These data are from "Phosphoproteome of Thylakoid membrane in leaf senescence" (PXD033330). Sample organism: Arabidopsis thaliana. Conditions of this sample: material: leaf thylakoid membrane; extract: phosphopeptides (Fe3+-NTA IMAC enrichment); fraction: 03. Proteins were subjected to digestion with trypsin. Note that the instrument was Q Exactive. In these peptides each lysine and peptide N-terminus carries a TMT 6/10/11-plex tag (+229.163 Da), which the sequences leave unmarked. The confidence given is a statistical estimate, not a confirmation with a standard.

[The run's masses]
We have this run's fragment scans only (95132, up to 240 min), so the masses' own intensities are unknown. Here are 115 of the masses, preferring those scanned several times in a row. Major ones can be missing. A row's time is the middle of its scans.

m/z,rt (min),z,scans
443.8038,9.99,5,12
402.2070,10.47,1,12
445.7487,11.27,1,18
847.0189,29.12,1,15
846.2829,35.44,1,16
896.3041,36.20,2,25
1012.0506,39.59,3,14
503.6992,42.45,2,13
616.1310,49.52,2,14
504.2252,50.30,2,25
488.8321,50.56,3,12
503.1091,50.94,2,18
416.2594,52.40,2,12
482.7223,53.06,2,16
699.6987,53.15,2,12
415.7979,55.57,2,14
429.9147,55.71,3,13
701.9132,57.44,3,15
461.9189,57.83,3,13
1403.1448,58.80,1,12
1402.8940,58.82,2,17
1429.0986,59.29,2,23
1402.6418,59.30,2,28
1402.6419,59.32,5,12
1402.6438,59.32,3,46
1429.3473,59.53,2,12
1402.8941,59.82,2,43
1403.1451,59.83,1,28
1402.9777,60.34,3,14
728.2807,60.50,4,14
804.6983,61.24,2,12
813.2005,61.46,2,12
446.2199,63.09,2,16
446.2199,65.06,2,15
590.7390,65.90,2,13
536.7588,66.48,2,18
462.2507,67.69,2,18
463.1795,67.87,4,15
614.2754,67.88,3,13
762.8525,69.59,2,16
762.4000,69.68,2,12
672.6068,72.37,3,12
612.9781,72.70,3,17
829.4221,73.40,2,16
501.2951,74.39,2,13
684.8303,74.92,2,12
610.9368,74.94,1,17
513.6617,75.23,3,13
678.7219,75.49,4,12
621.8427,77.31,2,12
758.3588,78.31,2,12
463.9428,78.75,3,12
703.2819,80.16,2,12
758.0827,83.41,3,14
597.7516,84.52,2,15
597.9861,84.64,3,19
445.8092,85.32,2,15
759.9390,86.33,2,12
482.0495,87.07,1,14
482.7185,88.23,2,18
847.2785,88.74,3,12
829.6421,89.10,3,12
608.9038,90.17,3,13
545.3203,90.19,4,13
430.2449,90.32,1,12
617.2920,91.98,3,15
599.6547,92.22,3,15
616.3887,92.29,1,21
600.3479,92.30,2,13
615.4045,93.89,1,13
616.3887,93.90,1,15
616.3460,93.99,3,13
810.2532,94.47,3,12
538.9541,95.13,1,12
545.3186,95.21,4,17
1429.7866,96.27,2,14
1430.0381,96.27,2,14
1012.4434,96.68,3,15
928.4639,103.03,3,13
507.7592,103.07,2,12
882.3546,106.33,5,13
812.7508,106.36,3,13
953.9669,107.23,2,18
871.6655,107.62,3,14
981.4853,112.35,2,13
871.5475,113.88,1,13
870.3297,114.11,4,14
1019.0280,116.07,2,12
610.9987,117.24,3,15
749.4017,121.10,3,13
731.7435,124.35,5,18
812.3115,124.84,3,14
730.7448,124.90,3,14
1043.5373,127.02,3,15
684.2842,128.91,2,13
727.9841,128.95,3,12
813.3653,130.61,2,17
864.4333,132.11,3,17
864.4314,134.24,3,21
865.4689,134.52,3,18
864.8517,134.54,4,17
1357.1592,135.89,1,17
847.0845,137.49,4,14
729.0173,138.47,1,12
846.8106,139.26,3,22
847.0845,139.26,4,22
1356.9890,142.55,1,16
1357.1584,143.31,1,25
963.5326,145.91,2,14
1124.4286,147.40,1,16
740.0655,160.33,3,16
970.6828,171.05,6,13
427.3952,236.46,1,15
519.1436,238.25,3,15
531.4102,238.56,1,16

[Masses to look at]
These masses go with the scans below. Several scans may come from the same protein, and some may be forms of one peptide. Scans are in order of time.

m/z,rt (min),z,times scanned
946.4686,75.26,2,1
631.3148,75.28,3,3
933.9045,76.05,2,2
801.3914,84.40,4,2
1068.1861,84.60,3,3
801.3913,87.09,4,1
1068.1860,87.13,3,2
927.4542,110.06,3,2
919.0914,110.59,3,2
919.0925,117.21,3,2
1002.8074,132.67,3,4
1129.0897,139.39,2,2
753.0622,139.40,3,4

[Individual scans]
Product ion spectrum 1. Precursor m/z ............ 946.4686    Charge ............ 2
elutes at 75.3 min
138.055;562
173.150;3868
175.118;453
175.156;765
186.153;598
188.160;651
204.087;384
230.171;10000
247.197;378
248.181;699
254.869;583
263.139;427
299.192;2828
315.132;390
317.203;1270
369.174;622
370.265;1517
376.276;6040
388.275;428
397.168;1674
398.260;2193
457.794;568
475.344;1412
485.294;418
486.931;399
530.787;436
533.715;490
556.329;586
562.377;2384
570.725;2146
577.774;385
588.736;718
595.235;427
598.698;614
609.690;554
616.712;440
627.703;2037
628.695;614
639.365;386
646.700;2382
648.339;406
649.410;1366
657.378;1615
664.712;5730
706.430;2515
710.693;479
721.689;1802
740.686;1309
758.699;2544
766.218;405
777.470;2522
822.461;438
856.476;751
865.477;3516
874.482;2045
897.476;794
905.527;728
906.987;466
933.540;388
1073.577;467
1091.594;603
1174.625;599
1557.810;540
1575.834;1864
Ranked matches:
#1 S(ph)VSAM(ox)GEQAGSSVK	90%
#2 SVS(ph)AM(ox)GEQAGSSVK	10%
Same sequence; the site is what is uncertain.
Fragment ions for the first candidate:
y(1)	376.276
y(2)	475.344
y(3)	562.377
y(4)	649.410
y(5)	706.430
y(6)	777.470
y(7)	905.527
y(9)	1091.594
b(1)	397.168
y(9)-H2O	1073.577
y(10)-CH4SO	1174.625
b(2)-H3PO4	398.260
b(3)-H3PO4	485.294
b(4)-H3PO4	556.329
a(1)	369.174
precursor-H3PO4++	897.476
internal GEQ	315.132
tag ion	230.171

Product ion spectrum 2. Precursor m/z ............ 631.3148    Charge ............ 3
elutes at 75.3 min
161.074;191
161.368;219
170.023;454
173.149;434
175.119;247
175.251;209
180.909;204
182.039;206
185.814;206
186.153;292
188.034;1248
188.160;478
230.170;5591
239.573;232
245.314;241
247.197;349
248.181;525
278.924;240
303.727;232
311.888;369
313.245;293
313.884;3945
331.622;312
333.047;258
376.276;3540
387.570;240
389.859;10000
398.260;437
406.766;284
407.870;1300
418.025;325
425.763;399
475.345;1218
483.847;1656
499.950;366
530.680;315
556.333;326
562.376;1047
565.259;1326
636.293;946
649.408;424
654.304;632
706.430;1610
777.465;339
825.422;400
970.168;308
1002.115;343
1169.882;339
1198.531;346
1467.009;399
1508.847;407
The same neutral mass as scan 1, at another charge and at about the same time. Recurring here: scan 1's y(1), y(2), y(3), y(4), y(5) and y(6).
Ranked matches:
#1 S(ph)VSAM(ox)GEQAGSSVK	95%
Fragment ions:
y(1)	376.276
y(2)	475.345
y(3)	562.376
y(4)	649.408
y(5)	706.430
y(6)	777.465
b(4)	654.304
b(2)-H3PO4	398.260
b(3)-H2O	565.259
b(4)-H3PO4	556.333
b(4)-H2O	636.293
tag ion	230.170

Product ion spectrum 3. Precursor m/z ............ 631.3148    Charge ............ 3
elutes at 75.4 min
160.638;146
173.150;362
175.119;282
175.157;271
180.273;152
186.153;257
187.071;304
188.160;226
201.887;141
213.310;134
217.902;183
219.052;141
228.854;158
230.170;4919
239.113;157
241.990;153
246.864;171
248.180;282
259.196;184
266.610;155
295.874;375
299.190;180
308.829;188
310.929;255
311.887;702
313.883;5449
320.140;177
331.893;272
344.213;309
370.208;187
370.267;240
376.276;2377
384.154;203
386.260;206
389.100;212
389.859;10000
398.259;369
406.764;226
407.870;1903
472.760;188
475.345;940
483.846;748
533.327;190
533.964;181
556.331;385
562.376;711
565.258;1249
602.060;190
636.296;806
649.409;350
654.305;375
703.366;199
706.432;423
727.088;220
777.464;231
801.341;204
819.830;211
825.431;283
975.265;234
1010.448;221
The same precursor as scan 2 and at about the same time. Recurring here: scan 2's b(4), y(1), y(2), y(3), y(4), y(5) and y(6).
Ranked matches:
#1 S(ph)VSAM(ox)GEQAGSSVK	95%
Fragment ions:
y(1)	376.276
y(2)	475.345
y(3)	562.376
y(4)	649.409
y(5)	706.432
y(6)	777.464
b(4)	654.305
b(5)	801.341
b(2)-H3PO4	398.259
b(3)-H2O	565.258
b(4)-H3PO4	556.331
b(4)-H2O	636.296
b(5)-H3PO4	703.366
tag ion	230.170

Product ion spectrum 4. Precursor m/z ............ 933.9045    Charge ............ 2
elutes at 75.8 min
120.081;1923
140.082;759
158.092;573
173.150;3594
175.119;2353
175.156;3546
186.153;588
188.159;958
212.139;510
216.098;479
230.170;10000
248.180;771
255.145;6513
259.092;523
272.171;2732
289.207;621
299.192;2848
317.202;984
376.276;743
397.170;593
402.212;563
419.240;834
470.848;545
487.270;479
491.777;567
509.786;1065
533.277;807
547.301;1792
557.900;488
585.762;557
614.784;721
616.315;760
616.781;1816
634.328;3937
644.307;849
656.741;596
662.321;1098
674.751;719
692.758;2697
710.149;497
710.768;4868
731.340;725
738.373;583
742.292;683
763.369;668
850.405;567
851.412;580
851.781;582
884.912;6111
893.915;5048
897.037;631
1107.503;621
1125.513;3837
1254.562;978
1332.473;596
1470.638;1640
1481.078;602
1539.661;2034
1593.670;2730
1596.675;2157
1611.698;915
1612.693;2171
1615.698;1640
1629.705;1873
Ranked matches:
#1 S(ph)SEESTSSESGAFPR	95%
Fragment ions:
y(1)	175.119
y(2)	272.171
y(3)	419.240
y(5)	547.301
y(6)	634.328
y(7)	763.369
y(8)	850.405
y(11)	1125.513
y(12)	1254.562
y(14)	1470.638
b(1)	397.170
b(4)	742.292
y(1)-NH3	158.092
y(2)-NH3	255.145
y(3)-NH3	402.212
y(6)-H2O	616.315
y(11)-H2O	1107.503
b(4)-H3PO4	644.307
b(5)-H3PO4	731.340
precursor-H3PO4++	884.912
internal SGA	216.098
F immonium	120.081
tag ion	230.170
y(8) isotope	851.412

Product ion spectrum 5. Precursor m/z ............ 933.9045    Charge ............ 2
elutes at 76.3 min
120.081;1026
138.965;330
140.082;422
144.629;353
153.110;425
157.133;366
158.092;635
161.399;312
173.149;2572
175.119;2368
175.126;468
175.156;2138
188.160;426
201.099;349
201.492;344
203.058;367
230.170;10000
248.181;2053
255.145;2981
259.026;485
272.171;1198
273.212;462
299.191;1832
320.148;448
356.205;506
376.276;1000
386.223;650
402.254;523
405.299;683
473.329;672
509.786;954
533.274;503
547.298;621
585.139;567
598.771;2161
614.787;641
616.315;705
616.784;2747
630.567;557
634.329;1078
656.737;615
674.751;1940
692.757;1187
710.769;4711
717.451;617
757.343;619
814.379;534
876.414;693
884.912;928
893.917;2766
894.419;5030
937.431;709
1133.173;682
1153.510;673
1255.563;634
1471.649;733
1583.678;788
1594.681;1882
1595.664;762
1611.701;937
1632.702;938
Ranked matches:
#1 SSEES(ph)TSSESGAFPR	40%
#2 SSEEST(ph)SSESGAFPR	20%
#3 SSEESTSSES(ph)GAFPR	15%
#4 S(ph)SEESTSSESGAFPR	10%
Same sequence; the site is what is uncertain.
Fragment ions for the first candidate:
y(1)	175.119
y(2)	272.171
y(5)	547.298
y(6)	634.329
y(9)	937.431
b(3)	533.274
y(1)-NH3	158.092
y(2)-NH3	255.145
y(6)-H2O	616.315
b(2)-H2O	386.223
precursor-H3PO4++	884.912
F immonium	120.081
tag ion	230.170

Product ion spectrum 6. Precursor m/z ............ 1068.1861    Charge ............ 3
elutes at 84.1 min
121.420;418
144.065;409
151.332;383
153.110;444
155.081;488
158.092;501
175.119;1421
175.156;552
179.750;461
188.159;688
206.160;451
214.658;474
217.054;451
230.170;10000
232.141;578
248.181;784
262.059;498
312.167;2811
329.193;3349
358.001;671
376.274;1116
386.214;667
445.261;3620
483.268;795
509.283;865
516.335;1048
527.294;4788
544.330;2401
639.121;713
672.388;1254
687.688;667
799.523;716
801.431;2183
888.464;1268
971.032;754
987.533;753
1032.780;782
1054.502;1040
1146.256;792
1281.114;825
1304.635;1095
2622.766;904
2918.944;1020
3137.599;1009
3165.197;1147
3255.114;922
Ranked matches:
#1 SQVQESVSNDTM(ox)VKPDSSTT(ph)PTPGR	35%
#2 SQVQESVSNDTM(ox)VKPDS(ph)STTPTPGR	15%
#3 SQVQESVSNDTM(ox)VKPDSS(ph)TTPTPGR	15%
#4 SQVQESVS(ph)NDTM(ox)VKPDSSTTPTPGR	10%
Same sequence; the site is what is uncertain.
Fragment ions for the first candidate:
y(1)	175.119
y(2)	232.141
y(3)	329.193
y(5)	527.294
b(2)	445.261
b(3)	544.330
b(4)	672.388
b(5)	801.431
b(6)	888.464
b(7)	987.533
y(1)-NH3	158.092
y(3)-NH3	312.167
y(5)-H2O	509.283
y(22)-H3PO4++	1281.114
a(3)	516.335
internal PG	155.081
tag ion	230.170

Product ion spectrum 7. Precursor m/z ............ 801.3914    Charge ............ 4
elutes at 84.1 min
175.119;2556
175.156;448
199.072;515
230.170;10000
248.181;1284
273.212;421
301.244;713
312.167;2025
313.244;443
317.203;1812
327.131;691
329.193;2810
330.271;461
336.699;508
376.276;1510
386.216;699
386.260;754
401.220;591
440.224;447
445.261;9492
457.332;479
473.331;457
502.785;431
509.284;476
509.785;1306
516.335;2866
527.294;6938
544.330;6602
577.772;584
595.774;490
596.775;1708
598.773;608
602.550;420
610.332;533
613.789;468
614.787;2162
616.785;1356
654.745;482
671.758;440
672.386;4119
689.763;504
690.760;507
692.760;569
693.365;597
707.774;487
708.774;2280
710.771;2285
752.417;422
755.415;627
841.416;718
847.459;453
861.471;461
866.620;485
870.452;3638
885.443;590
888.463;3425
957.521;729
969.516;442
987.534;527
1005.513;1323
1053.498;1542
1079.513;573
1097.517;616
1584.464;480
Ranked matches:
#1 SQVQESVSNDTM(ox)VKPDSSTT(ph)PTPGR	80%
#2 SQVQESVSNDTM(ox)VKPDS(ph)STTPTPGR	5%
Same sequence; the site is what is uncertain.
Fragment ions for the first candidate:
y(1)	175.119
y(3)	329.193
y(5)	527.294
b(1)	317.203
b(2)	445.261
b(3)	544.330
b(4)	672.386
b(6)	888.463
b(7)	987.534
y(3)-NH3	312.167
y(5)-H2O	509.284
y(6)-H3PO4	610.332
y(9)-H3PO4	885.443
y(11)-H3PO4	1097.517
b(6)-H2O	870.452
b(7)-H2O	969.516
a(3)	516.335
internal VK	457.332
tag ion	230.170

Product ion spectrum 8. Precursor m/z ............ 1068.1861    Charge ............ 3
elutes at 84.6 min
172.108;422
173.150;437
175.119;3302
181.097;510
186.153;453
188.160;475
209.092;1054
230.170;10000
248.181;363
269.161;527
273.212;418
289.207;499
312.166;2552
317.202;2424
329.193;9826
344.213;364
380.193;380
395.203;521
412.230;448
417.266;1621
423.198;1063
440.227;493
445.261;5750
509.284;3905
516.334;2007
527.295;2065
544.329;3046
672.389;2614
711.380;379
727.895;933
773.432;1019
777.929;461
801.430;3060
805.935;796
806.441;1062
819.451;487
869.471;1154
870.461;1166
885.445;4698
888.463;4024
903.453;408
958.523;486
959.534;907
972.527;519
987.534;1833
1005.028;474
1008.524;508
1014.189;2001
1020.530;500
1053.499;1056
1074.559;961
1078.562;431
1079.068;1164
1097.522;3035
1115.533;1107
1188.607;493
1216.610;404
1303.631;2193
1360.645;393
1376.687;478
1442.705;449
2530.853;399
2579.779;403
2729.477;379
Ranked matches:
#1 SQVQESVSNDTM(ox)VKPDSSTTPT(ph)PGR	55%
#2 SQVQESVSNDTM(ox)VKPDSSTT(ph)PTPGR	30%
#3 SQVQESVSNDTM(ox)VKPDSST(ph)TPTPGR	5%
Same sequence; the site is what is uncertain.
Fragment ions for the first candidate:
y(1)	175.119
y(3)	329.193
b(1)	317.202
b(2)	445.261
b(3)	544.329
b(4)	672.389
b(5)	801.430
b(6)	888.463
b(7)	987.534
b(8)	1074.559
b(9)	1188.607
b(10)	1303.631
y(3)-NH3	312.166
y(4)-H3PO4	412.230
y(5)-H3PO4	509.284
y(7)-H3PO4	711.380
y(9)-H3PO4	885.445
y(11)-H3PO4	1097.522
y(12)-H3PO4++	727.895
a(1)	289.207
a(2)	417.266
a(3)	516.334
a(5)	773.432
a(7)	959.534
tag ion	230.170

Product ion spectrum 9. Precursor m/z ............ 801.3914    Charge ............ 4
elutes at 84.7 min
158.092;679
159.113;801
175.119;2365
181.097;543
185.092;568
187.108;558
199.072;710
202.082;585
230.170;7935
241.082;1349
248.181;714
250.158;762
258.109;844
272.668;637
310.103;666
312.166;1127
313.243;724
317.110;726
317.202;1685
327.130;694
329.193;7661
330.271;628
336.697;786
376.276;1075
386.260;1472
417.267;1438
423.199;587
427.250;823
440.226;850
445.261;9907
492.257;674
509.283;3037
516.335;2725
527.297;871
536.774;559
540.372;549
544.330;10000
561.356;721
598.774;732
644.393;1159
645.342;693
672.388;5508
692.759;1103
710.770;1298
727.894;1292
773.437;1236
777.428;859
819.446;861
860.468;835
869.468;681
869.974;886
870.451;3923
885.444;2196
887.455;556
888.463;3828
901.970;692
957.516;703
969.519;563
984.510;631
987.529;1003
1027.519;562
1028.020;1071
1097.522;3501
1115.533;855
Ranked matches:
#1 SQVQESVSNDTM(ox)VKPDSSTT(ph)PTPGR	35%
#2 SQVQESVSNDTM(ox)VKPDSSTTPT(ph)PGR	20%
#3 SQVQESVSNDTM(ox)VKPDS(ph)STTPTPGR	20%
#4 SQVQESVSNDTM(ox)VKPDSS(ph)TTPTPGR	15%
Same sequence; the site is what is uncertain.
Fragment ions for the first candidate:
y(1)	175.119
y(3)	329.193
y(5)	527.297
b(1)	317.202
b(2)	445.261
b(3)	544.330
b(4)	672.388
b(6)	888.463
b(7)	987.529
y(1)-NH3	158.092
y(3)-NH3	312.166
y(5)-H2O	509.283
y(9)-H3PO4	885.444
y(11)-H3PO4	1097.522
y(12)-H3PO4++	727.894
y(13)-H3PO4++	777.428
b(2)-H2O	427.250
b(6)-H2O	870.451
b(7)-H2O	969.519
a(2)	417.267
a(3)	516.335
a(4)	644.393
a(6)	860.468
internal SV-CO	159.113
internal SV	187.108
internal SN	202.082
internal QE	258.109
internal SND	317.110
tag ion	230.170

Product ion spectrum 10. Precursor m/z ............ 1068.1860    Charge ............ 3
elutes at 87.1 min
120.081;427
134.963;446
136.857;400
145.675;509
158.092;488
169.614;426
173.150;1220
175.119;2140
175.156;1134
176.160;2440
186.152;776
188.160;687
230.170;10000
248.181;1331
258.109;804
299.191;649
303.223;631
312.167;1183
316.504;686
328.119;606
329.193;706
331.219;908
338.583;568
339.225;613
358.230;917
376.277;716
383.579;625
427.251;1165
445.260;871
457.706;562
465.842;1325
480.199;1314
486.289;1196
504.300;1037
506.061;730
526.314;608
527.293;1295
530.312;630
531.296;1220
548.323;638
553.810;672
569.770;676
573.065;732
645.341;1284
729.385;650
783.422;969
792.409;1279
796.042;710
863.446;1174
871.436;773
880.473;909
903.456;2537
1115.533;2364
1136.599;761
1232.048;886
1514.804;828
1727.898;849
Ranked matches:
#1 S(ph)QVQESVSNDTM(ox)VKPDSSTTPTPGR	85%
Fragment ions:
y(1)	175.119
y(3)	329.193
y(5)	527.293
y(7)	729.385
y(9)	903.456
y(11)	1115.533
y(1)-NH3	158.092
y(3)-NH3	312.167
b(2)-H3PO4	427.251
b(3)-H3PO4	526.314
b(5)-H3PO4	783.422
tag ion	230.170

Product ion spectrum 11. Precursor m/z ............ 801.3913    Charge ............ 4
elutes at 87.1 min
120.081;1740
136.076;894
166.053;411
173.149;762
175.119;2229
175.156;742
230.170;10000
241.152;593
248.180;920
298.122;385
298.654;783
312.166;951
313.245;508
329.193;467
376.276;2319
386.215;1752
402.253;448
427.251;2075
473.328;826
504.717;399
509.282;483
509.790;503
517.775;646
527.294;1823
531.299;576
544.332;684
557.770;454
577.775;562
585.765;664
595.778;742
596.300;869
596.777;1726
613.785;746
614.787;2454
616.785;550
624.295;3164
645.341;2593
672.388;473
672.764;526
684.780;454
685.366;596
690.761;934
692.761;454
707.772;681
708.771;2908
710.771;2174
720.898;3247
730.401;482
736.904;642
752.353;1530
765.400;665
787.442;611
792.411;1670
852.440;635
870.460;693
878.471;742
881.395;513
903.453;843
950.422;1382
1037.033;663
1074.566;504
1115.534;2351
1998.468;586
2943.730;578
The same neutral mass as scan 10, in a different charge state and at about the same time. Recurring here: scan 10's y(1), y(3), y(5), y(9) and y(11).
Ranked matches:
#1 S(ph)QVQESVSNDTM(ox)VKPDSSTTPTPGR	90%
Fragment ions:
y(1)	175.119
y(3)	329.193
y(5)	527.294
y(9)	903.453
y(11)	1115.534
y(12)++	736.904
b(3)	624.295
b(4)	752.353
b(5)	881.395
y(3)-NH3	312.166
y(5)-H2O	509.282
b(2)-H3PO4	427.251
b(6)-H2O	950.422
a(3)	596.300
tag ion	230.170

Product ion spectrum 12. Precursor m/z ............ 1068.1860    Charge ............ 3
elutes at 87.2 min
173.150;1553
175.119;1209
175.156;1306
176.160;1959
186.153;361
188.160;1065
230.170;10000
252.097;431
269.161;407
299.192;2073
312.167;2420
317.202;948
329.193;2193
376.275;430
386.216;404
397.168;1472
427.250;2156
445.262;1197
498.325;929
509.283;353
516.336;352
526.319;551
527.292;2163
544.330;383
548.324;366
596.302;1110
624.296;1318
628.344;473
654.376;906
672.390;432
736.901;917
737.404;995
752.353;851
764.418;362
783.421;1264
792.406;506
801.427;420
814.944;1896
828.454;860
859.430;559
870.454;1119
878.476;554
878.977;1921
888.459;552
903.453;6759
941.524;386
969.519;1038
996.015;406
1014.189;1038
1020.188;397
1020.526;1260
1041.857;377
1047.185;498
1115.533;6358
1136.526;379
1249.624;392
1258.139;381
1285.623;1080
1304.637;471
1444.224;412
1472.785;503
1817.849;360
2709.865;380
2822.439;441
The same precursor as scan 10 and at about the same time. Recurring here: scan 10's y(1), y(3), y(5), y(9) and y(11).
Ranked matches:
#1 S(ph)QVQESVSNDTM(ox)VKPDSSTTPTPGR	80%
#2 SQVQESVS(ph)NDTM(ox)VKPDSSTTPTPGR	10%
Same sequence; the site is what is uncertain.
Fragment ions for the first candidate:
y(1)	175.119
y(3)	329.193
y(5)	527.292
y(6)	628.344
y(9)	903.453
y(11)	1115.533
y(12)	1472.785
y(12)++	736.901
b(1)	397.168
b(3)	624.296
b(4)	752.353
y(3)-NH3	312.167
y(5)-H2O	509.283
b(2)-H3PO4	427.250
b(3)-H3PO4	526.319
b(4)-H3PO4	654.376
b(5)-H3PO4	783.421
b(6)-H3PO4	870.454
b(7)-H3PO4	969.519
b(8)-H2O	1136.526
b(10)-H3PO4	1285.623
a(3)	596.302
tag ion	230.170
y(12)++ isotope	737.404

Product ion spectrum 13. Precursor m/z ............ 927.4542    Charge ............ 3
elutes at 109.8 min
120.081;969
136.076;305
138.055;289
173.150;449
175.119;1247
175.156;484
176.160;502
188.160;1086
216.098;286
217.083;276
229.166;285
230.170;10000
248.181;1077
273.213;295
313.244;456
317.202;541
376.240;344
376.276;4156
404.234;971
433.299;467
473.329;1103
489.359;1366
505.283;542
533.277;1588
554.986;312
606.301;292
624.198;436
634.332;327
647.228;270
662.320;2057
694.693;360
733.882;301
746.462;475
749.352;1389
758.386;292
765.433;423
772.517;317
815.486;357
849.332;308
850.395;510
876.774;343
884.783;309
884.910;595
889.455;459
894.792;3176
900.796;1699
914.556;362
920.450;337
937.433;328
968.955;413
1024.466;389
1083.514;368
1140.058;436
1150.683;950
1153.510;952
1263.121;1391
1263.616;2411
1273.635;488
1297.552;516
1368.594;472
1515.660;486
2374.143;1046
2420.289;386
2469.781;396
Ranked matches:
#1 SSEESTSSESGAFPRVS(ph)QELK	99%
Fragment ions:
y(1)	376.276
y(2)	489.359
y(4)	746.462
b(1)	317.202
b(2)	404.234
b(3)	533.277
b(4)	662.320
b(5)	749.352
b(6)	850.395
b(7)	937.433
b(8)	1024.466
b(9)	1153.510
b(11)	1297.552
b(12)	1368.594
b(13)	1515.660
b(15)++	884.910
y(5)-H3PO4	815.486
y(6)-H3PO4	914.556
y(10)-NH3++	733.882
y(12)-H3PO4++	765.433
b(17)-H3PO4++	968.955
a(2)	376.240
a(3)	505.283
precursor-H3PO4+++	894.792
internal SGA	216.098
internal SE	217.083
F immonium	120.081
tag ion	230.170

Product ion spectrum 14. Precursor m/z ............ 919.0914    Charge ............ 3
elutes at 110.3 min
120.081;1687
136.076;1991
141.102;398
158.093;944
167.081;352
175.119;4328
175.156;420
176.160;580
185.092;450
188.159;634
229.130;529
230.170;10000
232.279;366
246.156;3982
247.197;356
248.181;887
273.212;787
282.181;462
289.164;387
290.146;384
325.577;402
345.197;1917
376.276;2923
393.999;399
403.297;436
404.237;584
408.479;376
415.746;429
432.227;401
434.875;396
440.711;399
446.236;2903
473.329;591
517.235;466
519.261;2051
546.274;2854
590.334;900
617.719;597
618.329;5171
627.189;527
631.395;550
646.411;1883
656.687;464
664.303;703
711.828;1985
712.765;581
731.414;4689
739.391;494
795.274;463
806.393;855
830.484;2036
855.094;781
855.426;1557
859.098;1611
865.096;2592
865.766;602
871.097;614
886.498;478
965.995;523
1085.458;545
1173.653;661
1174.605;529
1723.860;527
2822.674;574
Ranked matches:
#1 DSSVLFSVSSPMREY(ph)EWAEAR	30%
#2 DSSVLFS(ph)VSSPMREYEWAEAR	30%
#3 DSSVLFSVSS(ph)PMREYEWAEAR	10%
#4 DSSVLFSVS(ph)SPMREYEWAEAR	5%
Same sequence; the site is what is uncertain.
Fragment ions for the first candidate:
y(1)	175.119
y(2)	246.156
y(4)	446.236
b(1)	345.197
b(2)	432.227
b(3)	519.261
b(4)	618.329
b(5)	731.414
y(1)-NH3	158.093
y(2)-NH3	229.130
a(2)	404.237
a(4)	590.334
F immonium	120.081
Y immonium	136.076
tag ion	230.170

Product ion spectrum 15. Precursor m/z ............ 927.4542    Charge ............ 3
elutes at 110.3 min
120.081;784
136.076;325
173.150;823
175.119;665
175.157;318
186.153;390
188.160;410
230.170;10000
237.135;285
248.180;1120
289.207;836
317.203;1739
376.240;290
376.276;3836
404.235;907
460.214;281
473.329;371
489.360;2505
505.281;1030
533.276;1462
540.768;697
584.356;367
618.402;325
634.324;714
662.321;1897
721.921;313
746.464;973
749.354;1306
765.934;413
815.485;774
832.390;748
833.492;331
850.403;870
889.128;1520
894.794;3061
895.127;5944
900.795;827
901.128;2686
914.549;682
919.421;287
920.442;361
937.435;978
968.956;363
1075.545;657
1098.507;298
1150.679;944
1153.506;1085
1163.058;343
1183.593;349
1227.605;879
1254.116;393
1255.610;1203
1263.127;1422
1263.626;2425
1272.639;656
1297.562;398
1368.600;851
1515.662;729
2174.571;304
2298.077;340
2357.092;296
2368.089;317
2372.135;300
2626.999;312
The same precursor as scan 13. Shared peaks include that scan's b(7), b(9), b(11), b(12), b(13), y(1), y(2) and y(4).
Ranked matches:
#1 SSEESTSSESGAFPRVS(ph)QELK	99%
Fragment ions:
y(1)	376.276
y(2)	489.360
y(3)	618.402
y(4)	746.464
b(1)	317.203
b(2)	404.235
b(3)	533.276
b(4)	662.321
b(5)	749.354
b(6)	850.403
b(7)	937.435
b(9)	1153.506
b(11)	1297.562
b(12)	1368.600
b(13)	1515.662
y(5)-H3PO4	815.485
y(6)-H3PO4	914.549
y(8)-H3PO4++	584.356
y(11)-H3PO4++	721.921
y(18)-H3PO4++	1075.545
y(20)-H3PO4++	1183.593
b(6)-H2O	832.390
b(7)-H2O	919.421
b(17)-H3PO4++	968.956
a(1)	289.207
a(2)	376.240
a(3)	505.281
a(4)	634.324
precursor-H3PO4+++	894.794
F immonium	120.081
tag ion	230.170
precursor-H3PO4+++ isotope	895.127

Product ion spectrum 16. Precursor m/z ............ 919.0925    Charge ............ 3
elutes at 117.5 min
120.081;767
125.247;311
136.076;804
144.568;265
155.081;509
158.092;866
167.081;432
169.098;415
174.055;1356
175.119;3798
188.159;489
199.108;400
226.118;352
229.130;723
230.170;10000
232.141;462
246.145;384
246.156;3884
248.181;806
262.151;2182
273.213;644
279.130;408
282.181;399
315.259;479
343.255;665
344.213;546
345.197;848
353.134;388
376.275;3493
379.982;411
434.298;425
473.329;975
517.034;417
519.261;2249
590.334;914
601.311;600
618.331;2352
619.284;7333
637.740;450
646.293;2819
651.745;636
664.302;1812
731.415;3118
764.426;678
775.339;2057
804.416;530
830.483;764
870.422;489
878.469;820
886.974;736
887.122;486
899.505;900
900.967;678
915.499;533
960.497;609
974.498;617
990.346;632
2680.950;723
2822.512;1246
Ranked matches:
#1 DSSVLFSVSSPMREY(ph)EWAEAR	35%
#2 DSSVLFS(ph)VSSPMREYEWAEAR	20%
#3 DSSVLFSVSS(ph)PMREYEWAEAR	20%
#4 DSSVLFSVS(ph)SPMREYEWAEAR	10%
Same sequence; the site is what is uncertain.
Fragment ions for the first candidate:
y(1)	175.119
y(2)	246.156
b(1)	345.197
b(3)	519.261
b(4)	618.331
b(5)	731.415
y(1)-NH3	158.092
y(2)-NH3	229.130
a(4)	590.334
F immonium	120.081
Y immonium	136.076
tag ion	230.170

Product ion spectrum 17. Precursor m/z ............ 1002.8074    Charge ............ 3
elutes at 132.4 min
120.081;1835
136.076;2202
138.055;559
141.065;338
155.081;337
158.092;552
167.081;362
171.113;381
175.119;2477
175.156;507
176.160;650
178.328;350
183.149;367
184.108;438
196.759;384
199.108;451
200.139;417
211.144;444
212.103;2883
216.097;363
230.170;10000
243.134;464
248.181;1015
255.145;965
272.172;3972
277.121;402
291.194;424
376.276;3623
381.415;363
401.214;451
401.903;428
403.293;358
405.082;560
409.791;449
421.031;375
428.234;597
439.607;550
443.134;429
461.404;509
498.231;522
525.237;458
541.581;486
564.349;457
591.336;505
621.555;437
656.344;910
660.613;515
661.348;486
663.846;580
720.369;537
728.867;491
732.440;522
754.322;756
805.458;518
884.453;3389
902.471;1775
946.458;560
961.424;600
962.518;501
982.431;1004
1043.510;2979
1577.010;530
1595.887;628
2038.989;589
Ranked matches:
#1 S(ph)ELDLDHPNIEDYLPSGSSINEPR	90%
Fragment ions:
y(1)	175.119
y(2)	272.172
y(3)	401.214
y(9)	946.458
y(10)	1043.510
b(4)	754.322
b(6)	982.431
y(1)-NH3	158.092
y(2)-NH3	255.145
y(4)-NH3	498.231
b(2)-H3PO4	428.234
b(4)-H3PO4	656.344
b(6)-H3PO4	884.453
Y immonium	136.076
tag ion	230.170

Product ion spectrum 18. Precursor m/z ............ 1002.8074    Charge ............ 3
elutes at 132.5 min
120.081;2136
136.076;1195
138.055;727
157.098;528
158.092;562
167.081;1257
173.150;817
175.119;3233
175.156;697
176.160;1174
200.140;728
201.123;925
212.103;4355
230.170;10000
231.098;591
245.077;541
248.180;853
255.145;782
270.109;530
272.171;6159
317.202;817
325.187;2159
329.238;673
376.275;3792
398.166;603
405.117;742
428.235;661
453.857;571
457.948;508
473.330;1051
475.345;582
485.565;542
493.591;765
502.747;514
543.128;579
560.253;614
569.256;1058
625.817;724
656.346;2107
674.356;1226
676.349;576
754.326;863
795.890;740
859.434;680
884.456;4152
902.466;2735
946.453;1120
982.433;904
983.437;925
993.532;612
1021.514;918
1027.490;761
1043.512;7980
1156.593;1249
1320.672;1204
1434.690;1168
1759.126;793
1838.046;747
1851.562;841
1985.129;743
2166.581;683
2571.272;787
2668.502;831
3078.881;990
The same precursor as scan 17 and at about the same time. Shared peaks include that scan's b(4), b(6), y(1), y(2), y(9) and y(10).
Ranked matches:
#1 S(ph)ELDLDHPNIEDYLPSGSSINEPR	80%
#2 SELDLDHPNIEDY(ph)LPSGSSINEPR	5%
Same sequence; the site is what is uncertain.
Fragment ions for the first candidate:
y(1)	175.119
y(2)	272.171
y(8)	859.434
y(9)	946.453
y(10)	1043.512
y(11)	1156.593
y(13)	1434.690
b(4)	754.326
b(6)	982.433
b(7)++	560.253
y(1)-NH3	158.092
y(2)-NH3	255.145
b(2)-H3PO4	428.235
b(4)-H3PO4	656.346
b(6)-H3PO4	884.456
b(7)-H3PO4	1021.514
internal PNI	325.187
internal PNIED	569.256
Y immonium	136.076
tag ion	230.170
b(6) isotope	983.437

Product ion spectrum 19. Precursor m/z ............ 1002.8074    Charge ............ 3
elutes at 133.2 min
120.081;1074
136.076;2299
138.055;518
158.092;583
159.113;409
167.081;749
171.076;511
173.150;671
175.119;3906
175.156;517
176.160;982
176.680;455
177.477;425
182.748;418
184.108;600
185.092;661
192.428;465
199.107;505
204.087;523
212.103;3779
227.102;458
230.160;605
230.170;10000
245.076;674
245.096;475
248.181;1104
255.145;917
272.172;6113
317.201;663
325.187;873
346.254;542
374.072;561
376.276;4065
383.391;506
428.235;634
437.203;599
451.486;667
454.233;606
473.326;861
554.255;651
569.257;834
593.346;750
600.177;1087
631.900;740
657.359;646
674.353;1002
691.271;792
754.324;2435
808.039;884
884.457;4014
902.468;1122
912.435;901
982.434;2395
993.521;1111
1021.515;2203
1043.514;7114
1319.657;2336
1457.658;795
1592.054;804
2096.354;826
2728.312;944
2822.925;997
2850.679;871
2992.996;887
The same precursor as scan 17. Recurring here: that scan's b(4), b(6), y(1), y(2) and y(10).
Ranked matches:
#1 S(ph)ELDLDHPNIEDYLPSGSSINEPR	90%
Fragment ions:
y(1)	175.119
y(2)	272.172
y(10)	1043.514
y(12)	1319.657
b(4)	754.324
b(6)	982.434
y(1)-NH3	158.092
y(2)-NH3	255.145
b(2)-H3PO4	428.235
b(6)-H3PO4	884.457
b(7)-H3PO4	1021.515
internal PNI	325.187
internal PNIE	454.233
internal PNIED	569.257
Y immonium	136.076
tag ion	230.170

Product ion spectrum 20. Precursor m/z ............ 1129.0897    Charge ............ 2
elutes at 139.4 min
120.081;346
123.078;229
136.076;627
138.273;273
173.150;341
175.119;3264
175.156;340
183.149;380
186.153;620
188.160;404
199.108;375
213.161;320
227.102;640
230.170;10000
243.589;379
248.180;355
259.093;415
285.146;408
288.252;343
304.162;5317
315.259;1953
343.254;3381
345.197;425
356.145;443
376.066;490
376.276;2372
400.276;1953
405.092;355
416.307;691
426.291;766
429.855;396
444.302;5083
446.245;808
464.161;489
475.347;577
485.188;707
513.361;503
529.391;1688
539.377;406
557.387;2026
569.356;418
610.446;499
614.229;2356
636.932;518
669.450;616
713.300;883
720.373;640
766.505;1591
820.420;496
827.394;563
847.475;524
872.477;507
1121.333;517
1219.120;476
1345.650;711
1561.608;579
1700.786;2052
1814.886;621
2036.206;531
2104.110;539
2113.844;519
Ranked matches:
#1 LTIPEEEEVLVVEEDER	90%
Fragment ions:
y(1)	175.119
y(2)	304.162
y(11)	1345.650
y(14)	1700.786
b(1)	343.254
b(2)	444.302
b(3)	557.387
b(2)-H2O	426.291
b(3)-H2O	539.377
a(1)	315.259
a(2)	416.307
a(3)	529.391
internal PE-CO	199.108
internal VL	213.161
internal PE	227.102
internal EE	259.093
internal PEE	356.145
internal PEEE	485.188
internal PEEEE	614.229
internal PEEEEV	713.300
tag ion	230.170

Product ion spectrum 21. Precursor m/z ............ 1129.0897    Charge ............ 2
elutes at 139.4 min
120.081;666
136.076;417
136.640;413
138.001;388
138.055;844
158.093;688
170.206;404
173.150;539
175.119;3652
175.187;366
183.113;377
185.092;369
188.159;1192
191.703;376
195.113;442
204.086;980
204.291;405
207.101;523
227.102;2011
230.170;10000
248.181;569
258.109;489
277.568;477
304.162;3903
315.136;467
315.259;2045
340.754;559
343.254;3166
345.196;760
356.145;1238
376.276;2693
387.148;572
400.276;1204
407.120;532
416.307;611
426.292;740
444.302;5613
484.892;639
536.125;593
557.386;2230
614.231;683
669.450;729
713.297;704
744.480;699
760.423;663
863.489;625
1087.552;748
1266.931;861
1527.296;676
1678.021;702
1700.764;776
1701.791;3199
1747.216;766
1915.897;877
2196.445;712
The same precursor as scan 20 and at about the same time. The peaks in common include scan 20's b(1), b(2), b(3), y(1) and y(2).
Ranked matches:
#1 LTIPEEEEVLVVEEDER	90%
Fragment ions:
y(1)	175.119
y(2)	304.162
b(1)	343.254
b(2)	444.302
b(3)	557.386
y(1)-NH3	158.093
b(2)-H2O	426.292
a(1)	315.259
a(2)	416.307
internal PEE	356.145
internal PEEEE	614.231
internal PEEEEV	713.297
tag ion	230.170

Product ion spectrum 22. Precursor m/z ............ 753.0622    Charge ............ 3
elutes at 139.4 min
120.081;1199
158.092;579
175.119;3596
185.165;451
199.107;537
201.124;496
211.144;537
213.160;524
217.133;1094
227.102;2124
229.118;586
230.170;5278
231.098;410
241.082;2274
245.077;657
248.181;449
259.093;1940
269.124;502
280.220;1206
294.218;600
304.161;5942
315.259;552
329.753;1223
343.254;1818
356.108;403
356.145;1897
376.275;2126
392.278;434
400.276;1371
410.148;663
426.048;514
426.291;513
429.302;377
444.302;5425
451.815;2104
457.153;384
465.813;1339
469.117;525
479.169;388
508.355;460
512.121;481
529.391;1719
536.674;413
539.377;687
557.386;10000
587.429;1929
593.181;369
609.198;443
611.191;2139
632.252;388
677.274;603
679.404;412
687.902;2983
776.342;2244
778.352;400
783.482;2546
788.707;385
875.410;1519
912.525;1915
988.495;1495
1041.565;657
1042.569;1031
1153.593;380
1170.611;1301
The same neutral mass as scan 20, at another charge and at about the same time. Recurring here: that scan's b(1), b(2), b(3), y(1) and y(2).
Ranked matches:
#1 LTIPEEEEVLVVEEDER	99%
Fragment ions:
y(1)	175.119
y(2)	304.161
y(5)	677.274
y(6)	776.342
y(7)	875.410
y(8)	988.495
b(1)	343.254
b(2)	444.302
b(3)	557.386
b(5)	783.482
b(6)	912.525
b(7)	1041.565
b(8)	1170.611
y(1)-NH3	158.092
b(2)-H2O	426.291
b(3)-H2O	539.377
a(1)	315.259
a(3)	529.391
internal VL-CO	185.165
internal PE-CO	199.107
internal EV-CO	201.124
internal IP	211.144
internal VL	213.160
internal PE	227.102
internal EV	229.118
internal EE-CO	231.098
internal EE-H2O	241.082
internal ED	245.077
internal EE	259.093
internal PEE	356.145
tag ion	230.170

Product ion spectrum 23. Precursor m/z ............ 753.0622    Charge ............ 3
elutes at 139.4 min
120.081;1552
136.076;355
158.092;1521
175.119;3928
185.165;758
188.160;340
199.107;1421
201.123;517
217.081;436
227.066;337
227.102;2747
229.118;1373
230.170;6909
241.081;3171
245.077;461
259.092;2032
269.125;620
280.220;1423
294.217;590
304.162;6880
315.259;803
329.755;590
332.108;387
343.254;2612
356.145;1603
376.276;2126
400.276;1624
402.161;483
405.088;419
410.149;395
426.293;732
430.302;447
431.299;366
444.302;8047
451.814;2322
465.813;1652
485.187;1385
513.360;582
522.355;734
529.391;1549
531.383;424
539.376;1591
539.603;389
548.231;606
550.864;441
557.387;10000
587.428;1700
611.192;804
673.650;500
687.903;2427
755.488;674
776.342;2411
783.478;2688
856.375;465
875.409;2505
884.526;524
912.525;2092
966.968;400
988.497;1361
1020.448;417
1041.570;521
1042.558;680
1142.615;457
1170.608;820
The same precursor as scan 22 and at about the same time. Shared peaks include that scan's b(6), b(7), b(8), y(1), y(2), y(6), y(7) and y(8).
Ranked matches:
#1 LTIPEEEEVLVVEEDER	99%
Fragment ions:
y(1)	175.119
y(2)	304.162
y(4)	548.231
y(6)	776.342
y(7)	875.409
y(8)	988.497
b(1)	343.254
b(2)	444.302
b(3)	557.387
b(5)	783.478
b(6)	912.525
b(7)	1041.570
b(8)	1170.608
y(1)-NH3	158.092
y(3)-NH3	402.161
b(2)-H2O	426.293
b(3)-H2O	539.376
a(1)	315.259
a(3)	529.391
a(5)	755.488
a(6)	884.526
a(8)	1142.615
internal PE-CO	199.107
internal EV-CO	201.123
internal ED-CO	217.081
internal ED-H2O	227.066
internal PE	227.102
internal EV	229.118
internal EE-H2O	241.081
internal ED	245.077
internal EE	259.092
internal PEE	356.145
internal PEEE	485.187
tag ion	230.170

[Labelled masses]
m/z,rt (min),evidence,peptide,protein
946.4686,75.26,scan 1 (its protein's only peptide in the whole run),S(ph)VSAM(ox)GEQAGSSVK (site uncertain),Uncharacterized protein (Q8L9U2) (rests on one peptide)
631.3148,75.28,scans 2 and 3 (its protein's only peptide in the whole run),S(ph)VSAM(ox)GEQAGSSVK,Uncharacterized protein (Q8L9U2) (rests on one peptide)
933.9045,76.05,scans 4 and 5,S(ph)SEESTSSESGAFPR,PHOT2
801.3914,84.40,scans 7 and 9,SQVQESVSNDTM(ox)VKPDSSTT(ph)PTPGR (site uncertain),PHOT2
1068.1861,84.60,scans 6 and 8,SQVQESVSNDTM(ox)VKPDSSTTPT(ph)PGR (site uncertain),PHOT2
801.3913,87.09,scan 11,S(ph)QVQESVSNDTM(ox)VKPDSSTTPTPGR,PHOT2
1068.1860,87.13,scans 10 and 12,S(ph)QVQESVSNDTM(ox)VKPDSSTTPTPGR,PHOT2
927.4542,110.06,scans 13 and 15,SSEESTSSESGAFPRVS(ph)QELK,PHOT2
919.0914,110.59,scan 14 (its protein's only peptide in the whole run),DSSVLFSVSSPMREY(ph)EWAEAR (only a guess),"hypothetical protein (A0A7G2ES87), if the peptide is right (rests on one peptide)"
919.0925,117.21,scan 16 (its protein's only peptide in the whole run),DSSVLFSVSSPMREY(ph)EWAEAR (site uncertain),hypothetical protein (A0A7G2ES87) (rests on one peptide)
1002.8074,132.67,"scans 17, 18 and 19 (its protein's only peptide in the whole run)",S(ph)ELDLDHPNIEDYLPSGSSINEPR,GPAT9 (rests on one peptide)
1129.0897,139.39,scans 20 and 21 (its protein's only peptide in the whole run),LTIPEEEEVLVVEEDER,NRT2.7 (rests on one peptide)
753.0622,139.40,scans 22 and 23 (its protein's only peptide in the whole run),LTIPEEEEVLVVEEDER,NRT2.7 (rests on one peptide)

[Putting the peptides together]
- Scans 4, 5, 7, 8, 9, 10, 11, 12, 13 and 15: 3 peptides of Phototropin-2 (PHOT2, P93025). These scans cover residues 105-125 and 284-308 of its 915 residues. Scan 6 may belong here too.